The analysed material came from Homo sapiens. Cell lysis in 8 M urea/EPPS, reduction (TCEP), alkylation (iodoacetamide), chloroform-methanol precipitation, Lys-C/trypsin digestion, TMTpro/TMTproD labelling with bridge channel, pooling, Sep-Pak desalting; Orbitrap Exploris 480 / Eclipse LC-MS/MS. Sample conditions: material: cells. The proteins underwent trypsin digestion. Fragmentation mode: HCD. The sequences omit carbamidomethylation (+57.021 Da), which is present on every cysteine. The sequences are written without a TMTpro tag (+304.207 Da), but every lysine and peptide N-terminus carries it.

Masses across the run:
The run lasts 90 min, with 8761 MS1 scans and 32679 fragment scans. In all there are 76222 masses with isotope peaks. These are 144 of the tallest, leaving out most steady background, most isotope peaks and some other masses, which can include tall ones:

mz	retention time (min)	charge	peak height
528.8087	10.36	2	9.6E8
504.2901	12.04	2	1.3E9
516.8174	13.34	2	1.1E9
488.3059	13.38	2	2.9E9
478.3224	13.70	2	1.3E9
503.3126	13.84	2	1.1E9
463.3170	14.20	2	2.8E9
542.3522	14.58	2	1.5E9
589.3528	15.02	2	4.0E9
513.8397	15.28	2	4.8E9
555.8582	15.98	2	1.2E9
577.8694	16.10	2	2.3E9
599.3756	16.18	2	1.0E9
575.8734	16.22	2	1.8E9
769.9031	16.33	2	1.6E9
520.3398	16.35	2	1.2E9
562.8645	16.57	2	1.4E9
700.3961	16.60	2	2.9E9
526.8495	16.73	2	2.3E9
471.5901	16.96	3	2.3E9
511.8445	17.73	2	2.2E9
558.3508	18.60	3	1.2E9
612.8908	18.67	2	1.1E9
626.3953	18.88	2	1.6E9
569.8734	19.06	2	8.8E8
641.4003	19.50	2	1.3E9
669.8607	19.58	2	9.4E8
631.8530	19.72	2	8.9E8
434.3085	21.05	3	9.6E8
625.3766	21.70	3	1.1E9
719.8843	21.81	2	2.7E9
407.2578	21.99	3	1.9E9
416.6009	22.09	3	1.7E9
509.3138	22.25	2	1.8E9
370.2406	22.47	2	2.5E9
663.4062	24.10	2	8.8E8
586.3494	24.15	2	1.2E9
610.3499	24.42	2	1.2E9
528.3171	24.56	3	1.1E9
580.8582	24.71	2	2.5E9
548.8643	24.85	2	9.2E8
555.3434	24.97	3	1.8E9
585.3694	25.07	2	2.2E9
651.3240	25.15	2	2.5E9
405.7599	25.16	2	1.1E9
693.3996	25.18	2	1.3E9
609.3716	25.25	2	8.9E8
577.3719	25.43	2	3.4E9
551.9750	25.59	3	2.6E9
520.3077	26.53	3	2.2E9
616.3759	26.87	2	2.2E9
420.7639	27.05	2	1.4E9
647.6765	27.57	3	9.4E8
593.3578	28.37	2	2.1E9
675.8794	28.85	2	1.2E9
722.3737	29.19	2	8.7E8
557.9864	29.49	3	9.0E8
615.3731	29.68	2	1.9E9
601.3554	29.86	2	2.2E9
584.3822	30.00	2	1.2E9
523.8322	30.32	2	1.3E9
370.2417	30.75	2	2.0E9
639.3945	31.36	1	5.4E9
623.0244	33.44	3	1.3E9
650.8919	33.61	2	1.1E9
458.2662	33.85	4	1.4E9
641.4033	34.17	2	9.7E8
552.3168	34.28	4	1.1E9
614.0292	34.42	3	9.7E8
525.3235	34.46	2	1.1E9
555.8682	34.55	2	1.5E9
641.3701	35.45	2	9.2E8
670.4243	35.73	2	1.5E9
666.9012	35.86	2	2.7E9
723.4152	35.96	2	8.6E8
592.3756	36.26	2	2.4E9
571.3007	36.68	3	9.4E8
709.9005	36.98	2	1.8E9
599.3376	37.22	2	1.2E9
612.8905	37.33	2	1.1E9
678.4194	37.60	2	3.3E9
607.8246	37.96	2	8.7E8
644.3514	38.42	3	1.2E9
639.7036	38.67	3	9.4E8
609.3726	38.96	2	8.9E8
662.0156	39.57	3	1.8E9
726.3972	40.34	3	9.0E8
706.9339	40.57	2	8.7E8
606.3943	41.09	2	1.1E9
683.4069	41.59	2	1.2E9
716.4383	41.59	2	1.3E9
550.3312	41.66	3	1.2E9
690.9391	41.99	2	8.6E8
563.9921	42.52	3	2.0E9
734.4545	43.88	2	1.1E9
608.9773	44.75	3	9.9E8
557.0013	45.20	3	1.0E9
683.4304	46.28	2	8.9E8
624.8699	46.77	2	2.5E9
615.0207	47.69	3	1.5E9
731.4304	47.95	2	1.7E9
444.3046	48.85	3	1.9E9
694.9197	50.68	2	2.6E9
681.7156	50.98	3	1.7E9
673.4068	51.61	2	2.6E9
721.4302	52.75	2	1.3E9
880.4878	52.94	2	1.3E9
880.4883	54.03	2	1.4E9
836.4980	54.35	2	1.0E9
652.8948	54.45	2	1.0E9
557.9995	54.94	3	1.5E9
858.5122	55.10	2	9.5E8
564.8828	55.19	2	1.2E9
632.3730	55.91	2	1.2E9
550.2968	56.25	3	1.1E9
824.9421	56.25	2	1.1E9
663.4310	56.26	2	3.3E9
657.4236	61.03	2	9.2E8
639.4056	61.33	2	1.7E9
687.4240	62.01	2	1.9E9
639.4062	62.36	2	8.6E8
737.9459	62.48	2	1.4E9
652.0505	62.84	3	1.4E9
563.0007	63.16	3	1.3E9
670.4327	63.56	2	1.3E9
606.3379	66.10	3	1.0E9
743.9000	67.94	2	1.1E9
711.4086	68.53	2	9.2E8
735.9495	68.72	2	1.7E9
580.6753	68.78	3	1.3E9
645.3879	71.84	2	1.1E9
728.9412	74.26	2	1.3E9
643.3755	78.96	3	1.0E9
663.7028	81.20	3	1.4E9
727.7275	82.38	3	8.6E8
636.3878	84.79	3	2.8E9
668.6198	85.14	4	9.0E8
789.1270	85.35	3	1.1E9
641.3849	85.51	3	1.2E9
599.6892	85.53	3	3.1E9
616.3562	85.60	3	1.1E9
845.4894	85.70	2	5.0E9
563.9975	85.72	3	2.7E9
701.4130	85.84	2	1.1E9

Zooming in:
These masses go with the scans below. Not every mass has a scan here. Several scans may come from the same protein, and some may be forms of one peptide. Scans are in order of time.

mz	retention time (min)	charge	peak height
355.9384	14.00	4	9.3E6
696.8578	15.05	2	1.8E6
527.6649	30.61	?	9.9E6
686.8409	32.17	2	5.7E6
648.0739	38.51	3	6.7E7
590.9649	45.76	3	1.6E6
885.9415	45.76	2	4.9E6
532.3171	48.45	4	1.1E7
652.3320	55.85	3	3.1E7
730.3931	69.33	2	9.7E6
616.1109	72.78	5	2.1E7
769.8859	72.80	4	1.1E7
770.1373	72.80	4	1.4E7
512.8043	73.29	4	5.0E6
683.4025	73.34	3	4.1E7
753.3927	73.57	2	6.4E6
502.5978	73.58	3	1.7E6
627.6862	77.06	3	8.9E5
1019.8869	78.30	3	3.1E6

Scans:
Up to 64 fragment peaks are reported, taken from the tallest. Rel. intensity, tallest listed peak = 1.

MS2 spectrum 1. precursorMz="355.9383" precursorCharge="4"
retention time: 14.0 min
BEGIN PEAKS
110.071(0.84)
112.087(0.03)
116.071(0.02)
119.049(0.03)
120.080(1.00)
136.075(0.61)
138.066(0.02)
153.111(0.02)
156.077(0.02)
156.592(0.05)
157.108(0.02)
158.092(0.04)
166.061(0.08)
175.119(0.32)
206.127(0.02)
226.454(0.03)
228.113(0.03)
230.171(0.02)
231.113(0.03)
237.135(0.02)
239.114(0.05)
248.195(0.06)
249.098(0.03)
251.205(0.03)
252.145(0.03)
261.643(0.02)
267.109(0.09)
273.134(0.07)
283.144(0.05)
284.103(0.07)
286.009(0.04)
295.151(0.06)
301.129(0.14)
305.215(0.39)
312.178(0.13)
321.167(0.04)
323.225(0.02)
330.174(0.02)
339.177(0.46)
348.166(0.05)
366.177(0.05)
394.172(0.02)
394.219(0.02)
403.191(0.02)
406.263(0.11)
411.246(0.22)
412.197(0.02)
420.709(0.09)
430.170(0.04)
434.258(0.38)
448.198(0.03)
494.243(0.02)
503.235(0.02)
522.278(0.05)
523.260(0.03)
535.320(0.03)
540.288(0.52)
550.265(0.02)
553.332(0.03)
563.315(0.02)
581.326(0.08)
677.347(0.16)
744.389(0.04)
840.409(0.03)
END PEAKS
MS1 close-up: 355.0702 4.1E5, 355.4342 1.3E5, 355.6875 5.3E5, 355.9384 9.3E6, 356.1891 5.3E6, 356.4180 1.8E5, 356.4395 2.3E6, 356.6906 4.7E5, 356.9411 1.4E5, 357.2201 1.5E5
Peak identities: {"175.119": "y1", "312.178": "y2", "156.592": "y2(2+)", "411.246": "y3", "206.127": "y3(2+)", "540.288": "y4", "677.347": "y5", "339.177": "y5(2+)", "226.454": "y5(3+)", "840.409": "y6", "420.709": "y6(2+)", "494.243": "y7(2+)", "434.258": "b1", "581.326": "b2", "744.389": "b3", "157.108": "y1-H2O", "158.092": "y1-NH3", "295.151": "y2-NH3", "394.219": "y3-NH3", "522.278": "y4-H2O", "523.260": "y4-NH3", "261.643": "y4-H2O(2+)", "330.174": "y5-H2O(2+)", "412.197": "y6-NH3(2+)", "563.315": "b2-H2O", "406.263": "a1", "553.332": "a2", "237.135": "VH internal", "239.114": "HE-CO internal", "249.098": "HE-H2O internal", "267.109": "HE internal", "273.134": "YH-CO internal", "301.129": "YH internal", "348.166": "HEV-H2O internal", "366.177": "HEV internal", "430.170": "YHE internal", "448.198": "FYH internal", "503.235": "HEVH internal", "110.071": "Imm-H", "112.087": "Imm-R-NH3", "120.080": "Imm-F", "136.075": "Imm-Y", "305.215": "tag ion"}
Suggested sequence: EFYHEVHR
Confidence: almost certain
Close rivals: none

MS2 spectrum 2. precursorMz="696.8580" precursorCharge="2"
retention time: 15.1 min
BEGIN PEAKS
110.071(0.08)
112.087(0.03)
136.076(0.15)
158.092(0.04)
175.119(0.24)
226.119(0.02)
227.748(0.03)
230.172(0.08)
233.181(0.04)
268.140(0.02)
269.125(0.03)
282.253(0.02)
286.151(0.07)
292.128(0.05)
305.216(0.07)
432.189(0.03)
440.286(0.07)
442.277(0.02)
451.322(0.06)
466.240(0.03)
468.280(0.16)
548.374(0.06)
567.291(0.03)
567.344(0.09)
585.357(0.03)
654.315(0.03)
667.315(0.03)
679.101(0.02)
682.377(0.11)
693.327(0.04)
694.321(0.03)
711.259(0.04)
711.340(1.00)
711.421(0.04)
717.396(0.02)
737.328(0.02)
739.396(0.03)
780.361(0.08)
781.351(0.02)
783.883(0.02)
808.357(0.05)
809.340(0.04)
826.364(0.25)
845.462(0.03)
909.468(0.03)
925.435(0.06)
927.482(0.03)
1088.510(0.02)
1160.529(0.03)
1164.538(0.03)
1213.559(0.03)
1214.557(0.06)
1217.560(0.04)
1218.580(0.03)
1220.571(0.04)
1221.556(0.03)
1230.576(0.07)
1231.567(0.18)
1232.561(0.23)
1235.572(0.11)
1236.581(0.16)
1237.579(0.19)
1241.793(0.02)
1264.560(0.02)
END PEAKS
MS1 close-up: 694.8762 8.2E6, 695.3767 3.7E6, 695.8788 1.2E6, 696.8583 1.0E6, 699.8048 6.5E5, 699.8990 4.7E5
Peak identities: {"175.119": "y1", "466.240": "y3", "567.291": "y4", "654.315": "y5", "711.340": "y6", "826.364": "y7", "925.435": "y8", "468.280": "b1", "567.344": "b2", "682.377": "b3", "739.396": "b4", "927.482": "b6", "1218.580": "b8", "158.092": "y1-NH3", "286.151": "y2-NH3", "693.327": "y6-H2O", "694.321": "y6-NH3", "808.357": "y7-H2O", "809.340": "y7-NH3", "909.468": "b6-H2O", "440.286": "a1", "292.128": "YQ internal", "112.087": "Imm-R-NH3", "136.076": "Imm-Y", "305.216": "tag ion"}
Suggested sequence: YVN[Deamidated]GSTYQR
Confidence: almost certain
Close rivals: none

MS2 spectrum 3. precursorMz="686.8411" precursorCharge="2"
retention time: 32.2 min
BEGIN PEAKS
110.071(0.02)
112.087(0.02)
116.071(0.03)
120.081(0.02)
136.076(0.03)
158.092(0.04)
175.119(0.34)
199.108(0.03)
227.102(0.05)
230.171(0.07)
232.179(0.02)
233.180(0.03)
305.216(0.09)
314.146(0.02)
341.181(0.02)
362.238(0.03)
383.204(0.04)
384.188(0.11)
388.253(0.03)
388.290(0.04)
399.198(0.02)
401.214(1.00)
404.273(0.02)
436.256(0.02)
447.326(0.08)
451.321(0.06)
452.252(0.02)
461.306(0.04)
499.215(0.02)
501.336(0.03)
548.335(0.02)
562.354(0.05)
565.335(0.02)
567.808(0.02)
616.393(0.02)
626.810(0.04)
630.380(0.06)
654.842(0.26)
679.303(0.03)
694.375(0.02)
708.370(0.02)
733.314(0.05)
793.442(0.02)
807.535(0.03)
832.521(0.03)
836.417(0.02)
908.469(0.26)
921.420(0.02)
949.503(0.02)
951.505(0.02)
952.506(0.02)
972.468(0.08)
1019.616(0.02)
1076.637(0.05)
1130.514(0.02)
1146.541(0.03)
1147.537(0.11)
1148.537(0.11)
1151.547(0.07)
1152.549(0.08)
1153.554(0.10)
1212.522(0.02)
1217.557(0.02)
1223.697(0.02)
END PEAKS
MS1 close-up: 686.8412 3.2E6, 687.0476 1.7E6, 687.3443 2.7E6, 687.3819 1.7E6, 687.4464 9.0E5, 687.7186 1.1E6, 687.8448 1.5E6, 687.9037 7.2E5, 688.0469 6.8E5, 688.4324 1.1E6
Peak identities: {"175.119": "y1", "401.214": "y3", "679.303": "y5", "921.420": "y7", "452.252": "b1", "565.335": "b2", "694.375": "b3", "972.468": "b5", "158.092": "y1-NH3", "383.204": "y3-H2O", "384.188": "y3-NH3", "499.215": "y4-NH3", "501.336": "b2-CH4SO", "630.380": "b3-CH4SO", "793.442": "b4-CH4SO", "908.469": "b5-CH4SO", "654.842": "precursor-CH4SO(2+)", "199.108": "PE-CO internal", "227.102": "PE internal", "112.087": "Imm-R-NH3", "136.076": "Imm-Y", "305.216": "tag ion"}
Suggested sequence: M[Oxidation]IEYDPER
Confidence: almost certain
Close rivals: none

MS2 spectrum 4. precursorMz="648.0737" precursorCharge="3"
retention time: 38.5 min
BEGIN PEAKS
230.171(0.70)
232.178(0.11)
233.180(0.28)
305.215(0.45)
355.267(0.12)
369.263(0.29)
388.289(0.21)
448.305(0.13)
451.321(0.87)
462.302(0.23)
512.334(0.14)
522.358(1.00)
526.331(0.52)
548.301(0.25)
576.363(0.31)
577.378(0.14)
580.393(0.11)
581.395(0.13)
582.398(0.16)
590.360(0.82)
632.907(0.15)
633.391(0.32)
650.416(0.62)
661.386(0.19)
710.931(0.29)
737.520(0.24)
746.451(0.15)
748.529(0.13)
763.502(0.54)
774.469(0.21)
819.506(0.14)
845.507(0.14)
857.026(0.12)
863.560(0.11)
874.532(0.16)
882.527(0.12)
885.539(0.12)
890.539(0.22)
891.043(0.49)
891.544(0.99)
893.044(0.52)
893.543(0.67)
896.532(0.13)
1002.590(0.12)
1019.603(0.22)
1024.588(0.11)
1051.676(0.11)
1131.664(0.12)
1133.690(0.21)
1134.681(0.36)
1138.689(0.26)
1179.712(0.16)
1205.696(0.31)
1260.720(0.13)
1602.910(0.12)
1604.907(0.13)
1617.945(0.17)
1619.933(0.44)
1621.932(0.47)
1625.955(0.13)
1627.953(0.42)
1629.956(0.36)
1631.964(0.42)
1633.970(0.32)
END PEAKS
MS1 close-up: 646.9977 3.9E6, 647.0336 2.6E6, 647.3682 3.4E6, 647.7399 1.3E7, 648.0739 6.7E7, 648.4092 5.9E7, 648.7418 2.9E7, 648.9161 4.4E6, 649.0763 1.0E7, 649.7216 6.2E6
Peak identities: {"451.321": "y1", "522.358": "y2", "650.416": "y3", "763.502": "y4", "1205.696": "y7", "737.520": "b1", "369.263": "b1(2+)", "462.302": "b2(2+)", "526.331": "b3(2+)", "1179.712": "b4", "590.360": "b4(2+)", "710.931": "b6(2+)", "746.451": "b7(2+)", "633.391": "y3-NH3", "874.532": "y5-NH3", "1002.590": "y6-NH3", "305.215": "tag ion"}
Suggested sequence: KWQQLQAK
Confidence: almost certain
Close rivals: none

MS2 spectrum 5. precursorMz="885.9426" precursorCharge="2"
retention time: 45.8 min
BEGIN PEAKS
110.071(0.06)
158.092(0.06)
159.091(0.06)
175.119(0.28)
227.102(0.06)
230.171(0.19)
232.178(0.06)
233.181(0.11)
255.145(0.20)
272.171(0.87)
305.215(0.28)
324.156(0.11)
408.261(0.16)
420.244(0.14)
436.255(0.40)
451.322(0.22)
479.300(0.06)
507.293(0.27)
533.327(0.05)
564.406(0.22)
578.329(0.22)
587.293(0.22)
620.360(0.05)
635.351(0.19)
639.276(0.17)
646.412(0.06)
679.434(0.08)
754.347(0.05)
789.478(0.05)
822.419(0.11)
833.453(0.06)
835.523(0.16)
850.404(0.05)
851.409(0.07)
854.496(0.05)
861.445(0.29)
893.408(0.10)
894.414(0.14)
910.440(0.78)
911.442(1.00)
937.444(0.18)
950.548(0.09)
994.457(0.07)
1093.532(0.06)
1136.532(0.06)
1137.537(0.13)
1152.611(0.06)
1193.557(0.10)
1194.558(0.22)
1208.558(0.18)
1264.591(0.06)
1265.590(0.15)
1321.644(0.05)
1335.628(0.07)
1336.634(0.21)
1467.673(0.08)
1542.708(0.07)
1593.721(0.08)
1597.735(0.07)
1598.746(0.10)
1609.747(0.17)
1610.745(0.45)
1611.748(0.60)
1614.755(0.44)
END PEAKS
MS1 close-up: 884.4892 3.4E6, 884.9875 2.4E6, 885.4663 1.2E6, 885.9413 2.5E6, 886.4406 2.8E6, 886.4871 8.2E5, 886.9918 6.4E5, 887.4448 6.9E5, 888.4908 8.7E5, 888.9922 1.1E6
Peak identities: {"175.119": "y1", "272.171": "y2", "587.293": "y4", "910.440": "y7", "1136.532": "y9", "1193.557": "y10", "1264.591": "y11", "1335.628": "y12", "436.255": "b1", "507.293": "b2", "578.329": "b3", "635.351": "b4", "861.445": "b6", "158.092": "y1-NH3", "255.145": "y2-NH3", "893.408": "y7-NH3", "408.261": "a1", "479.300": "a2", "833.453": "a6", "324.156": "PEP internal", "639.276": "PPEWE internal", "159.091": "Imm-W", "305.215": "tag ion"}
Suggested sequence: MAAGPEPPEWEPR
Confidence: almost certain
Close rivals: none
Apparently also in the isolation window: DSLSDDGVDLK/2 at m/z 886.49, with y1 451.322, y2 564.406, b3 620.360, y3 679.434, b5 822.419, y5 835.523, b6 937.444, y6 950.548, b7 994.457, b8 1093.532, y8 1152.611, b9 1208.558, b10 1321.644

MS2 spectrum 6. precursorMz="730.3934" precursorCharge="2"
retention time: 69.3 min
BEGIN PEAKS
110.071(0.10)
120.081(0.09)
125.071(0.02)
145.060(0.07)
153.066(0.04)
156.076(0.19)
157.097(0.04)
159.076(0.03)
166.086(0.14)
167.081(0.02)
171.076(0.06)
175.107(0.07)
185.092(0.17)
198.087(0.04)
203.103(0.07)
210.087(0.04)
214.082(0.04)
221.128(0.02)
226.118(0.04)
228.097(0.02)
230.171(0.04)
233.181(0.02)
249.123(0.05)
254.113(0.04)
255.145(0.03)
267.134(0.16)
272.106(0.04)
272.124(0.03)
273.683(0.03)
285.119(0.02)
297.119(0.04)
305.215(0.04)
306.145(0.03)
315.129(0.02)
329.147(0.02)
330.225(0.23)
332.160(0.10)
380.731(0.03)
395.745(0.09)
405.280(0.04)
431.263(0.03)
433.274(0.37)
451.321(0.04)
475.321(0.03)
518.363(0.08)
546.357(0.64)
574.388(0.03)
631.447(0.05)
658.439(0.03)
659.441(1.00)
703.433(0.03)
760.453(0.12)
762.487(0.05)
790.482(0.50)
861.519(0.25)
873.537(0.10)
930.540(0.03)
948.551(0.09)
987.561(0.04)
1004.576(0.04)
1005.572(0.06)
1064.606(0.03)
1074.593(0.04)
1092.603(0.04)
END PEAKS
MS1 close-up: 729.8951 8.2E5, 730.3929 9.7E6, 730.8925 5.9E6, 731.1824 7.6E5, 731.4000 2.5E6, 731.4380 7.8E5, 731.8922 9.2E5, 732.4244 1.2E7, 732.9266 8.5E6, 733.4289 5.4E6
Peak identities: {"166.086": "y1", "267.134": "y2", "433.274": "b1", "546.357": "b2", "659.441": "b3", "790.482": "b4", "861.519": "b5", "948.551": "b6", "1005.572": "b7", "1092.603": "b8", "249.123": "y2-H2O", "930.540": "b6-H2O", "987.561": "b7-H2O", "1074.593": "b8-H2O", "405.280": "a1", "518.363": "a2", "631.447": "a3", "762.487": "a4", "1064.606": "a8", "145.060": "SG internal", "159.076": "AS internal", "175.107": "TT-CO internal", "185.092": "TT-H2O internal", "203.103": "TT internal", "120.081": "Imm-F", "305.215": "tag ion"}
Suggested sequence: QILMASGSTTF
Confidence: almost certain
Close rivals: none

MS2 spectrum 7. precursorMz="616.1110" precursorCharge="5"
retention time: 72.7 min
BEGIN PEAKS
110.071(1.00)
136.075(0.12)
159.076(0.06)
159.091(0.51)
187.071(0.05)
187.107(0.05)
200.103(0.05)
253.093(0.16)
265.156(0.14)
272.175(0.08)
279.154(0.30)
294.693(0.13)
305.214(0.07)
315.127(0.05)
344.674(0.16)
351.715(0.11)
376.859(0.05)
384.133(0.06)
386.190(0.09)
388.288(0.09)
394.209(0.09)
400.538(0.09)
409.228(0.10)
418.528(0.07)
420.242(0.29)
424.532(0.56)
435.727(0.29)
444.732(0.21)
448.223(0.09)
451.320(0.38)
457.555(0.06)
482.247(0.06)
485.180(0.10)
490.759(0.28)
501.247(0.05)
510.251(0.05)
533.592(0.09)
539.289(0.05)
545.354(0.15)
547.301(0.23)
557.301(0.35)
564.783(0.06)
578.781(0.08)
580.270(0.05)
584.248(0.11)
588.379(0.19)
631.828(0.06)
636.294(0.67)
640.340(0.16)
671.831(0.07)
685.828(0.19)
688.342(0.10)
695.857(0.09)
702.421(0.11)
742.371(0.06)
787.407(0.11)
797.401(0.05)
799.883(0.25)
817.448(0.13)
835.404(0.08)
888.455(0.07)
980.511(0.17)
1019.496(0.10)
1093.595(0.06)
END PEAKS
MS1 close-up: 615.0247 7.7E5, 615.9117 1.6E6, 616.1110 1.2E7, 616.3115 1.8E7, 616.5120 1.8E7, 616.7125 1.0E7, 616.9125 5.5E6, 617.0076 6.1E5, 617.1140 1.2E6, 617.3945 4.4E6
Peak identities: {"451.320": "y1", "588.379": "y2", "294.693": "y2(2+)", "702.421": "y3", "351.715": "y3(2+)", "817.448": "y4", "409.228": "y4(2+)", "980.511": "y5", "490.759": "y5(2+)", "1093.595": "y6", "547.301": "y6(2+)", "640.340": "y7(2+)", "797.401": "y10(2+)", "420.242": "b1", "557.301": "b2", "279.154": "b2(2+)", "688.342": "b3", "344.674": "b3(2+)", "787.407": "b4", "394.209": "b4(2+)", "888.455": "b5", "444.732": "b5(2+)", "1019.496": "b6", "510.251": "b6(2+)", "578.781": "b7(2+)", "386.190": "b7(3+)", "636.294": "b8(2+)", "424.532": "b8(3+)", "685.828": "b9(2+)", "457.555": "b9(3+)", "742.371": "b10(2+)", "799.883": "b11(2+)", "533.592": "b11(3+)", "835.404": "b12(2+)", "482.247": "y5-NH3(2+)", "631.828": "y7-NH3(2+)", "695.857": "y8-NH3(2+)", "539.289": "b2-H2O", "435.727": "b5-H2O(2+)", "501.247": "b6-H2O(2+)", "159.076": "DA-CO internal", "187.071": "DA internal", "200.103": "AQ internal", "253.093": "HD internal", "315.127": "DAQ internal", "384.133": "MHD internal", "485.180": "TMHD internal", "110.071": "Imm-H", "136.075": "Imm-Y", "159.091": "Imm-W", "305.214": "tag ion"}
Suggested sequence: DHMVTMHDVLDAQWLYDNHK
Confidence: almost certain
Close rivals: none

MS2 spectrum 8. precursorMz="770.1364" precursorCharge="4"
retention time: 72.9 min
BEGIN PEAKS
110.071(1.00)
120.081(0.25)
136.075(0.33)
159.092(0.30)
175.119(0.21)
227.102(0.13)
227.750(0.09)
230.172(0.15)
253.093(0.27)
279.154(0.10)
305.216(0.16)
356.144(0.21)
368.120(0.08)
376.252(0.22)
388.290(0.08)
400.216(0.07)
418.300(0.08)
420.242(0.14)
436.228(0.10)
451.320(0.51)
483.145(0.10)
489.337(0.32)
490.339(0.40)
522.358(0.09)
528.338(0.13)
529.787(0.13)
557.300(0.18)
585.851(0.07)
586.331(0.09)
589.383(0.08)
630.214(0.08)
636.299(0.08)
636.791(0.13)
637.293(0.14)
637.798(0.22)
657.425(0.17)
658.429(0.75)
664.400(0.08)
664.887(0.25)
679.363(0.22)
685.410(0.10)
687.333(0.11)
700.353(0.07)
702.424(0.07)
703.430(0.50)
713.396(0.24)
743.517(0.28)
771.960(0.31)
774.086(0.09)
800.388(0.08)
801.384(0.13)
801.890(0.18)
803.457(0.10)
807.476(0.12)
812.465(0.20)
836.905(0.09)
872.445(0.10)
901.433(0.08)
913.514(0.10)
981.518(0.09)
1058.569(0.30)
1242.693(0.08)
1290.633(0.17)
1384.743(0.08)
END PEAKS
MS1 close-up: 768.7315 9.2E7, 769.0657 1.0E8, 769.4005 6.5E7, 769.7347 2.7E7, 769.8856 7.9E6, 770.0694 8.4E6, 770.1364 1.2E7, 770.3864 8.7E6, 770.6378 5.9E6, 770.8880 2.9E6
Peak identities: {"451.320": "y1", "702.424": "y3", "420.242": "b1", "557.300": "b2", "279.154": "b2(2+)", "636.299": "b8(2+)", "110.071": "Imm-H", "136.075": "Imm-Y", "159.092": "Imm-W", "305.216": "tag ion", "703.430": "y3 isotope"}
Suggested sequence: DHMVTMHDVLDAQWLYDNHK via the M+1 peak
Confidence: about even
Close rivals: none

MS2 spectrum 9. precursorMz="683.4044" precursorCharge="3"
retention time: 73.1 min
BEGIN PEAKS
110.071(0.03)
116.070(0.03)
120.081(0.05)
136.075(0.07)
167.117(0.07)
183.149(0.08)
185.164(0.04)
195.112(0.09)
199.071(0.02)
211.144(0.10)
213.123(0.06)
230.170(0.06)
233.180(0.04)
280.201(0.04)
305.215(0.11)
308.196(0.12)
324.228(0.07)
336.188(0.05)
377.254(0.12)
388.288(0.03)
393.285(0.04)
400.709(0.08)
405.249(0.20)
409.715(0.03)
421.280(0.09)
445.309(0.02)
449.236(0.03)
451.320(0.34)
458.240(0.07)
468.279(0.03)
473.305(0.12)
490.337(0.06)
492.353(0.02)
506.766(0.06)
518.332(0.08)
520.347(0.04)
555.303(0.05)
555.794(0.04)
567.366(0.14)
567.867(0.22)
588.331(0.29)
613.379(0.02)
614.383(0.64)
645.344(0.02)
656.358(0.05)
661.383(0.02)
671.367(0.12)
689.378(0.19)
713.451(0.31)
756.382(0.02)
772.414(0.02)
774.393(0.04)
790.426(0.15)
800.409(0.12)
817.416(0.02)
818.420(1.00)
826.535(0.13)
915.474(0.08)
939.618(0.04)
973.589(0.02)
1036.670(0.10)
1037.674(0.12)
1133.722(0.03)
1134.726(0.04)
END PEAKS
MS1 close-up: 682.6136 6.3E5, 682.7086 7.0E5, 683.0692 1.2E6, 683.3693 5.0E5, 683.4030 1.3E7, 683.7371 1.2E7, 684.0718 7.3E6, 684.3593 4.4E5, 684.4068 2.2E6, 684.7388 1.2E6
Peak identities: {"451.320": "y1", "614.383": "y2", "713.451": "y3", "826.535": "y4", "939.618": "y5", "1036.670": "y6", "1133.722": "y7", "567.366": "y7(2+)", "473.305": "b2", "588.331": "b3", "689.378": "b4", "818.420": "b5", "915.474": "b6", "671.367": "b4-H2O", "800.409": "b5-H2O", "445.309": "a2", "661.383": "a4", "790.426": "a5", "167.117": "PP-CO internal", "183.149": "PL-CO internal", "195.112": "PP internal", "211.144": "PL internal", "308.196": "PPL internal", "324.228": "PLL internal", "405.249": "PPPL internal", "421.280": "PPLL internal", "518.332": "PPPLL internal", "520.347": "PPLLV internal", "136.075": "Imm-Y", "305.215": "tag ion", "1037.674": "y6 isotope", "1134.726": "y7 isotope"}
Suggested sequence: PADTEPPPLLVYK
Confidence: almost certain
Close rivals: none

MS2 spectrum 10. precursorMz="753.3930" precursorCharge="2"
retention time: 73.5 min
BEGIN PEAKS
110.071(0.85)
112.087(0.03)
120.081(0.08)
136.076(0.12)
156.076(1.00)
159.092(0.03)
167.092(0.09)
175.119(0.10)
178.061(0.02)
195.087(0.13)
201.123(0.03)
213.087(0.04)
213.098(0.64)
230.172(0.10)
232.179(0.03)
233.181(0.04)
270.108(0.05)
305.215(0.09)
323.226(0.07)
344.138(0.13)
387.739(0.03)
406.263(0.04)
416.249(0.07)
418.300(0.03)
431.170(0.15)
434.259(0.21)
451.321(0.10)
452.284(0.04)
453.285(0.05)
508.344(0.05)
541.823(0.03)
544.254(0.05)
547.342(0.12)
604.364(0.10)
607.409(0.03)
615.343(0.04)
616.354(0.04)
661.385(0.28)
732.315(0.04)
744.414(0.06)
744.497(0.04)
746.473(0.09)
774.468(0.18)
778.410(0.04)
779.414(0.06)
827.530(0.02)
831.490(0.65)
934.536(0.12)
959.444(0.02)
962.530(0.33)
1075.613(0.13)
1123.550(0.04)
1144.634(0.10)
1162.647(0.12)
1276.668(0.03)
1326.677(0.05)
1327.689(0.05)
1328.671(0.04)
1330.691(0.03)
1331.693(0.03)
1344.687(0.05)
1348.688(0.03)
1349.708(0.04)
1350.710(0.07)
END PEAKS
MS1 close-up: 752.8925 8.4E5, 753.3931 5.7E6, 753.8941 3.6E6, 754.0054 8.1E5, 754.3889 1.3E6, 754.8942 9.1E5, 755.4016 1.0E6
Peak identities: {"156.076": "y1", "213.098": "y2", "344.138": "y3", "431.170": "y4", "544.254": "y5", "732.315": "y7", "959.444": "y10", "434.259": "b1", "547.342": "b2", "604.364": "b3", "661.385": "b4", "774.468": "b5", "831.490": "b6", "962.530": "b7", "1075.613": "b8", "1162.647": "b9", "1350.710": "b11", "195.087": "y2-H2O", "1144.634": "b9-H2O", "406.263": "a1", "746.473": "a5", "934.536": "a7", "201.123": "LS internal", "110.071": "Imm-H", "305.215": "tag ion"}
Suggested sequence: ELGGLGMLSMGH
Confidence: almost certain
Close rivals: none

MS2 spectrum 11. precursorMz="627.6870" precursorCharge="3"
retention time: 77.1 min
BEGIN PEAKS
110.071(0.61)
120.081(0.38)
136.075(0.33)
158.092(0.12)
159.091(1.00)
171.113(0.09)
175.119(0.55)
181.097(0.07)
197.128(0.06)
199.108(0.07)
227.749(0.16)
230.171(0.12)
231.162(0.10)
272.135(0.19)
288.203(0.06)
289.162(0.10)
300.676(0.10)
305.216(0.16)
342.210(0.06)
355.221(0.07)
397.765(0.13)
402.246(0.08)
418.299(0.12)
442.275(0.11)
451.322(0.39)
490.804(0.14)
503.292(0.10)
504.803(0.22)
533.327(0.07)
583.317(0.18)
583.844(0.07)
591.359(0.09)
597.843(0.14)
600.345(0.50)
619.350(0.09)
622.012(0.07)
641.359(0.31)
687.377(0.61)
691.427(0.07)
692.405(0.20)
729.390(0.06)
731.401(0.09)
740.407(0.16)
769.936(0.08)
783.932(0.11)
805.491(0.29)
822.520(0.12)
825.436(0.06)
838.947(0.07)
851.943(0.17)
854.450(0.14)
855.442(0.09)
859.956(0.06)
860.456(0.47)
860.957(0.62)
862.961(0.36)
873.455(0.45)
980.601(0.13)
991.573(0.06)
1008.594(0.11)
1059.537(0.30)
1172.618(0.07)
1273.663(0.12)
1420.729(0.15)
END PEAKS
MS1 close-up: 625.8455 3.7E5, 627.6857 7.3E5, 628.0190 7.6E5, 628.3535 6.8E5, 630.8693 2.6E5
Peak identities: {"175.119": "y1", "289.162": "y2", "402.246": "y3", "503.292": "y4", "600.345": "y5", "300.676": "y5(2+)", "687.377": "y6", "873.455": "y7", "1059.537": "y8", "1172.618": "y9", "1273.663": "y10", "1420.729": "y11", "231.162": "b1(2+)", "355.221": "b3(2+)", "822.520": "b4", "1008.594": "b5", "504.803": "b5(2+)", "597.843": "b6(2+)", "641.359": "b7(2+)", "740.407": "b9(2+)", "158.092": "y1-NH3", "272.135": "y2-NH3", "583.317": "y5-NH3", "855.442": "y7-H2O", "591.359": "b2-NH3", "691.427": "b3-H2O", "692.405": "b3-NH3", "805.491": "b4-NH3", "991.573": "b5-NH3", "731.401": "b9-H2O(2+)", "980.601": "a5", "622.012": "precursor-NH3(3+)", "171.113": "PT-CO internal", "181.097": "PT-H2O internal", "199.108": "PT internal", "120.081": "Imm-F", "159.091": "Imm-W", "305.216": "tag ion"}
Suggested sequence: RFTLWWSPTINR
Confidence: almost certain
Close rivals: none

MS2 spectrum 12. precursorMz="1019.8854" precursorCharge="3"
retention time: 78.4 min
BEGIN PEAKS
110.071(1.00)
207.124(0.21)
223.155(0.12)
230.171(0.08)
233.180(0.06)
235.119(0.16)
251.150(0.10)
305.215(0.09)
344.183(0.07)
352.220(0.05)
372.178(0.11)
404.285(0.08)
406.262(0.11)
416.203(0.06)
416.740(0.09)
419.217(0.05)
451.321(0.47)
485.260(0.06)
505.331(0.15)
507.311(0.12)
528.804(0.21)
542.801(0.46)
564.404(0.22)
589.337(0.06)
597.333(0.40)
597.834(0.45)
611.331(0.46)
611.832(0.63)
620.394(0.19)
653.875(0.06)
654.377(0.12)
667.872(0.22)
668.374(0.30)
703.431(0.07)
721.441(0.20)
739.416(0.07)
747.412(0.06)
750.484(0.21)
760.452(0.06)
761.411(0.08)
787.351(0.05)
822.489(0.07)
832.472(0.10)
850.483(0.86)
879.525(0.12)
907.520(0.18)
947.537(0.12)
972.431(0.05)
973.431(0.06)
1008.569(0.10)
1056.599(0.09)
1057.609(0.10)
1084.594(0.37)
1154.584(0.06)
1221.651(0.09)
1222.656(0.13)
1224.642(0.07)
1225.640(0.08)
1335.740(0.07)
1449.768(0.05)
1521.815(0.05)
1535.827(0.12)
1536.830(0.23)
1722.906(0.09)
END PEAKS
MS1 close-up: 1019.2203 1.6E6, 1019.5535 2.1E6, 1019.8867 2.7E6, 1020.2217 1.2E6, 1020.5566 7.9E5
Peak identities: {"451.321": "y1", "564.404": "y2", "750.484": "y3", "879.525": "y4", "1008.569": "y5", "1224.642": "y7", "1535.827": "y10", "406.262": "b1", "507.311": "b2", "620.394": "b3", "721.441": "b4", "850.483": "b5", "947.537": "b6", "1084.594": "b7", "542.801": "b7(2+)", "1221.651": "b8", "611.331": "b8(2+)", "667.872": "b9(2+)", "703.431": "b4-H2O", "832.472": "b5-H2O", "822.489": "a5", "1056.599": "a7", "207.124": "PH-CO internal", "223.155": "HI-CO internal", "235.119": "PH internal", "251.150": "HI internal", "344.183": "ITE internal", "372.178": "PHH internal", "485.260": "PHHI internal", "110.071": "Imm-H", "305.215": "tag ion", "611.832": "b8(2+) isotope", "668.374": "b9(2+) isotope", "1057.609": "a7 isotope", "1222.656": "b8 isotope", "1225.640": "y7 isotope", "1536.830": "y10 isotope"}
Suggested sequence: TTITEPHHIWPTLTDEEWIK via the M+2 peak
Confidence: almost certain
Close rivals: none

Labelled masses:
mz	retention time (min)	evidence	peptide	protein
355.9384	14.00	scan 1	EFYHEVHR	PRPF8
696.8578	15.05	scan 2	YVN[Deamidated]GSTYQR	PRPF8
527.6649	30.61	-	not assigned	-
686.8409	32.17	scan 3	M[Oxidation]IEYDPER	DKC1
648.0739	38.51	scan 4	KWQQLQAK	PRPF8
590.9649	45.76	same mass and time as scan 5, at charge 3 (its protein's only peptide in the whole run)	MAAGPEPPEWEPR	RNF187 (rests on one peptide)
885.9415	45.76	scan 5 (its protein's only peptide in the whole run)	MAAGPEPPEWEPR	RNF187 (rests on one peptide)
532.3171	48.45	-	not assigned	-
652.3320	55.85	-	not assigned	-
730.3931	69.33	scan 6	QILMASGSTTF	PRPF8
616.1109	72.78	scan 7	DHMVTMHDVLDAQWLYDNHK	DKC1
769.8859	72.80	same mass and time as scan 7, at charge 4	DHMVTMHDVLDAQWLYDNHK	DKC1
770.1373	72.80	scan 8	DHMVTMHDVLDAQWLYDNHK via the M+1 peak (only a guess)	DKC1, if the peptide is right
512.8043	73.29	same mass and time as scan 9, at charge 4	PADTEPPPLLVYK	PRPF8
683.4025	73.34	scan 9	PADTEPPPLLVYK	PRPF8
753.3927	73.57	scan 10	ELGGLGMLSMGH	PRPF8
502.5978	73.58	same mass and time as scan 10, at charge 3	ELGGLGMLSMGH	PRPF8
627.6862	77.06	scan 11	RFTLWWSPTINR	PRPF8
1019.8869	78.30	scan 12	TTITEPHHIWPTLTDEEWIK via the M+2 peak	PRPF8

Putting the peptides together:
- Scans 1, 2, 4, 6, 9, 10, 11 and 12: 8 peptides of Pre-mRNA-processing-splicing factor 8 (PRPF8, Q6P2Q9). These scans cover residues 36-43, 219-227, 942-954, 1246-1256, 1321-1332, 1533-1544, 1959-1978 and 2303-2310 of its 2335 residues.
- Scans 3 and 7: 2 peptides of H/ACA ribonucleoprotein complex subunit DKC1 (DKC1, O60832). These scans cover residues 204-211 and 258-277 of its 514 residues. Scan 8 may belong here too.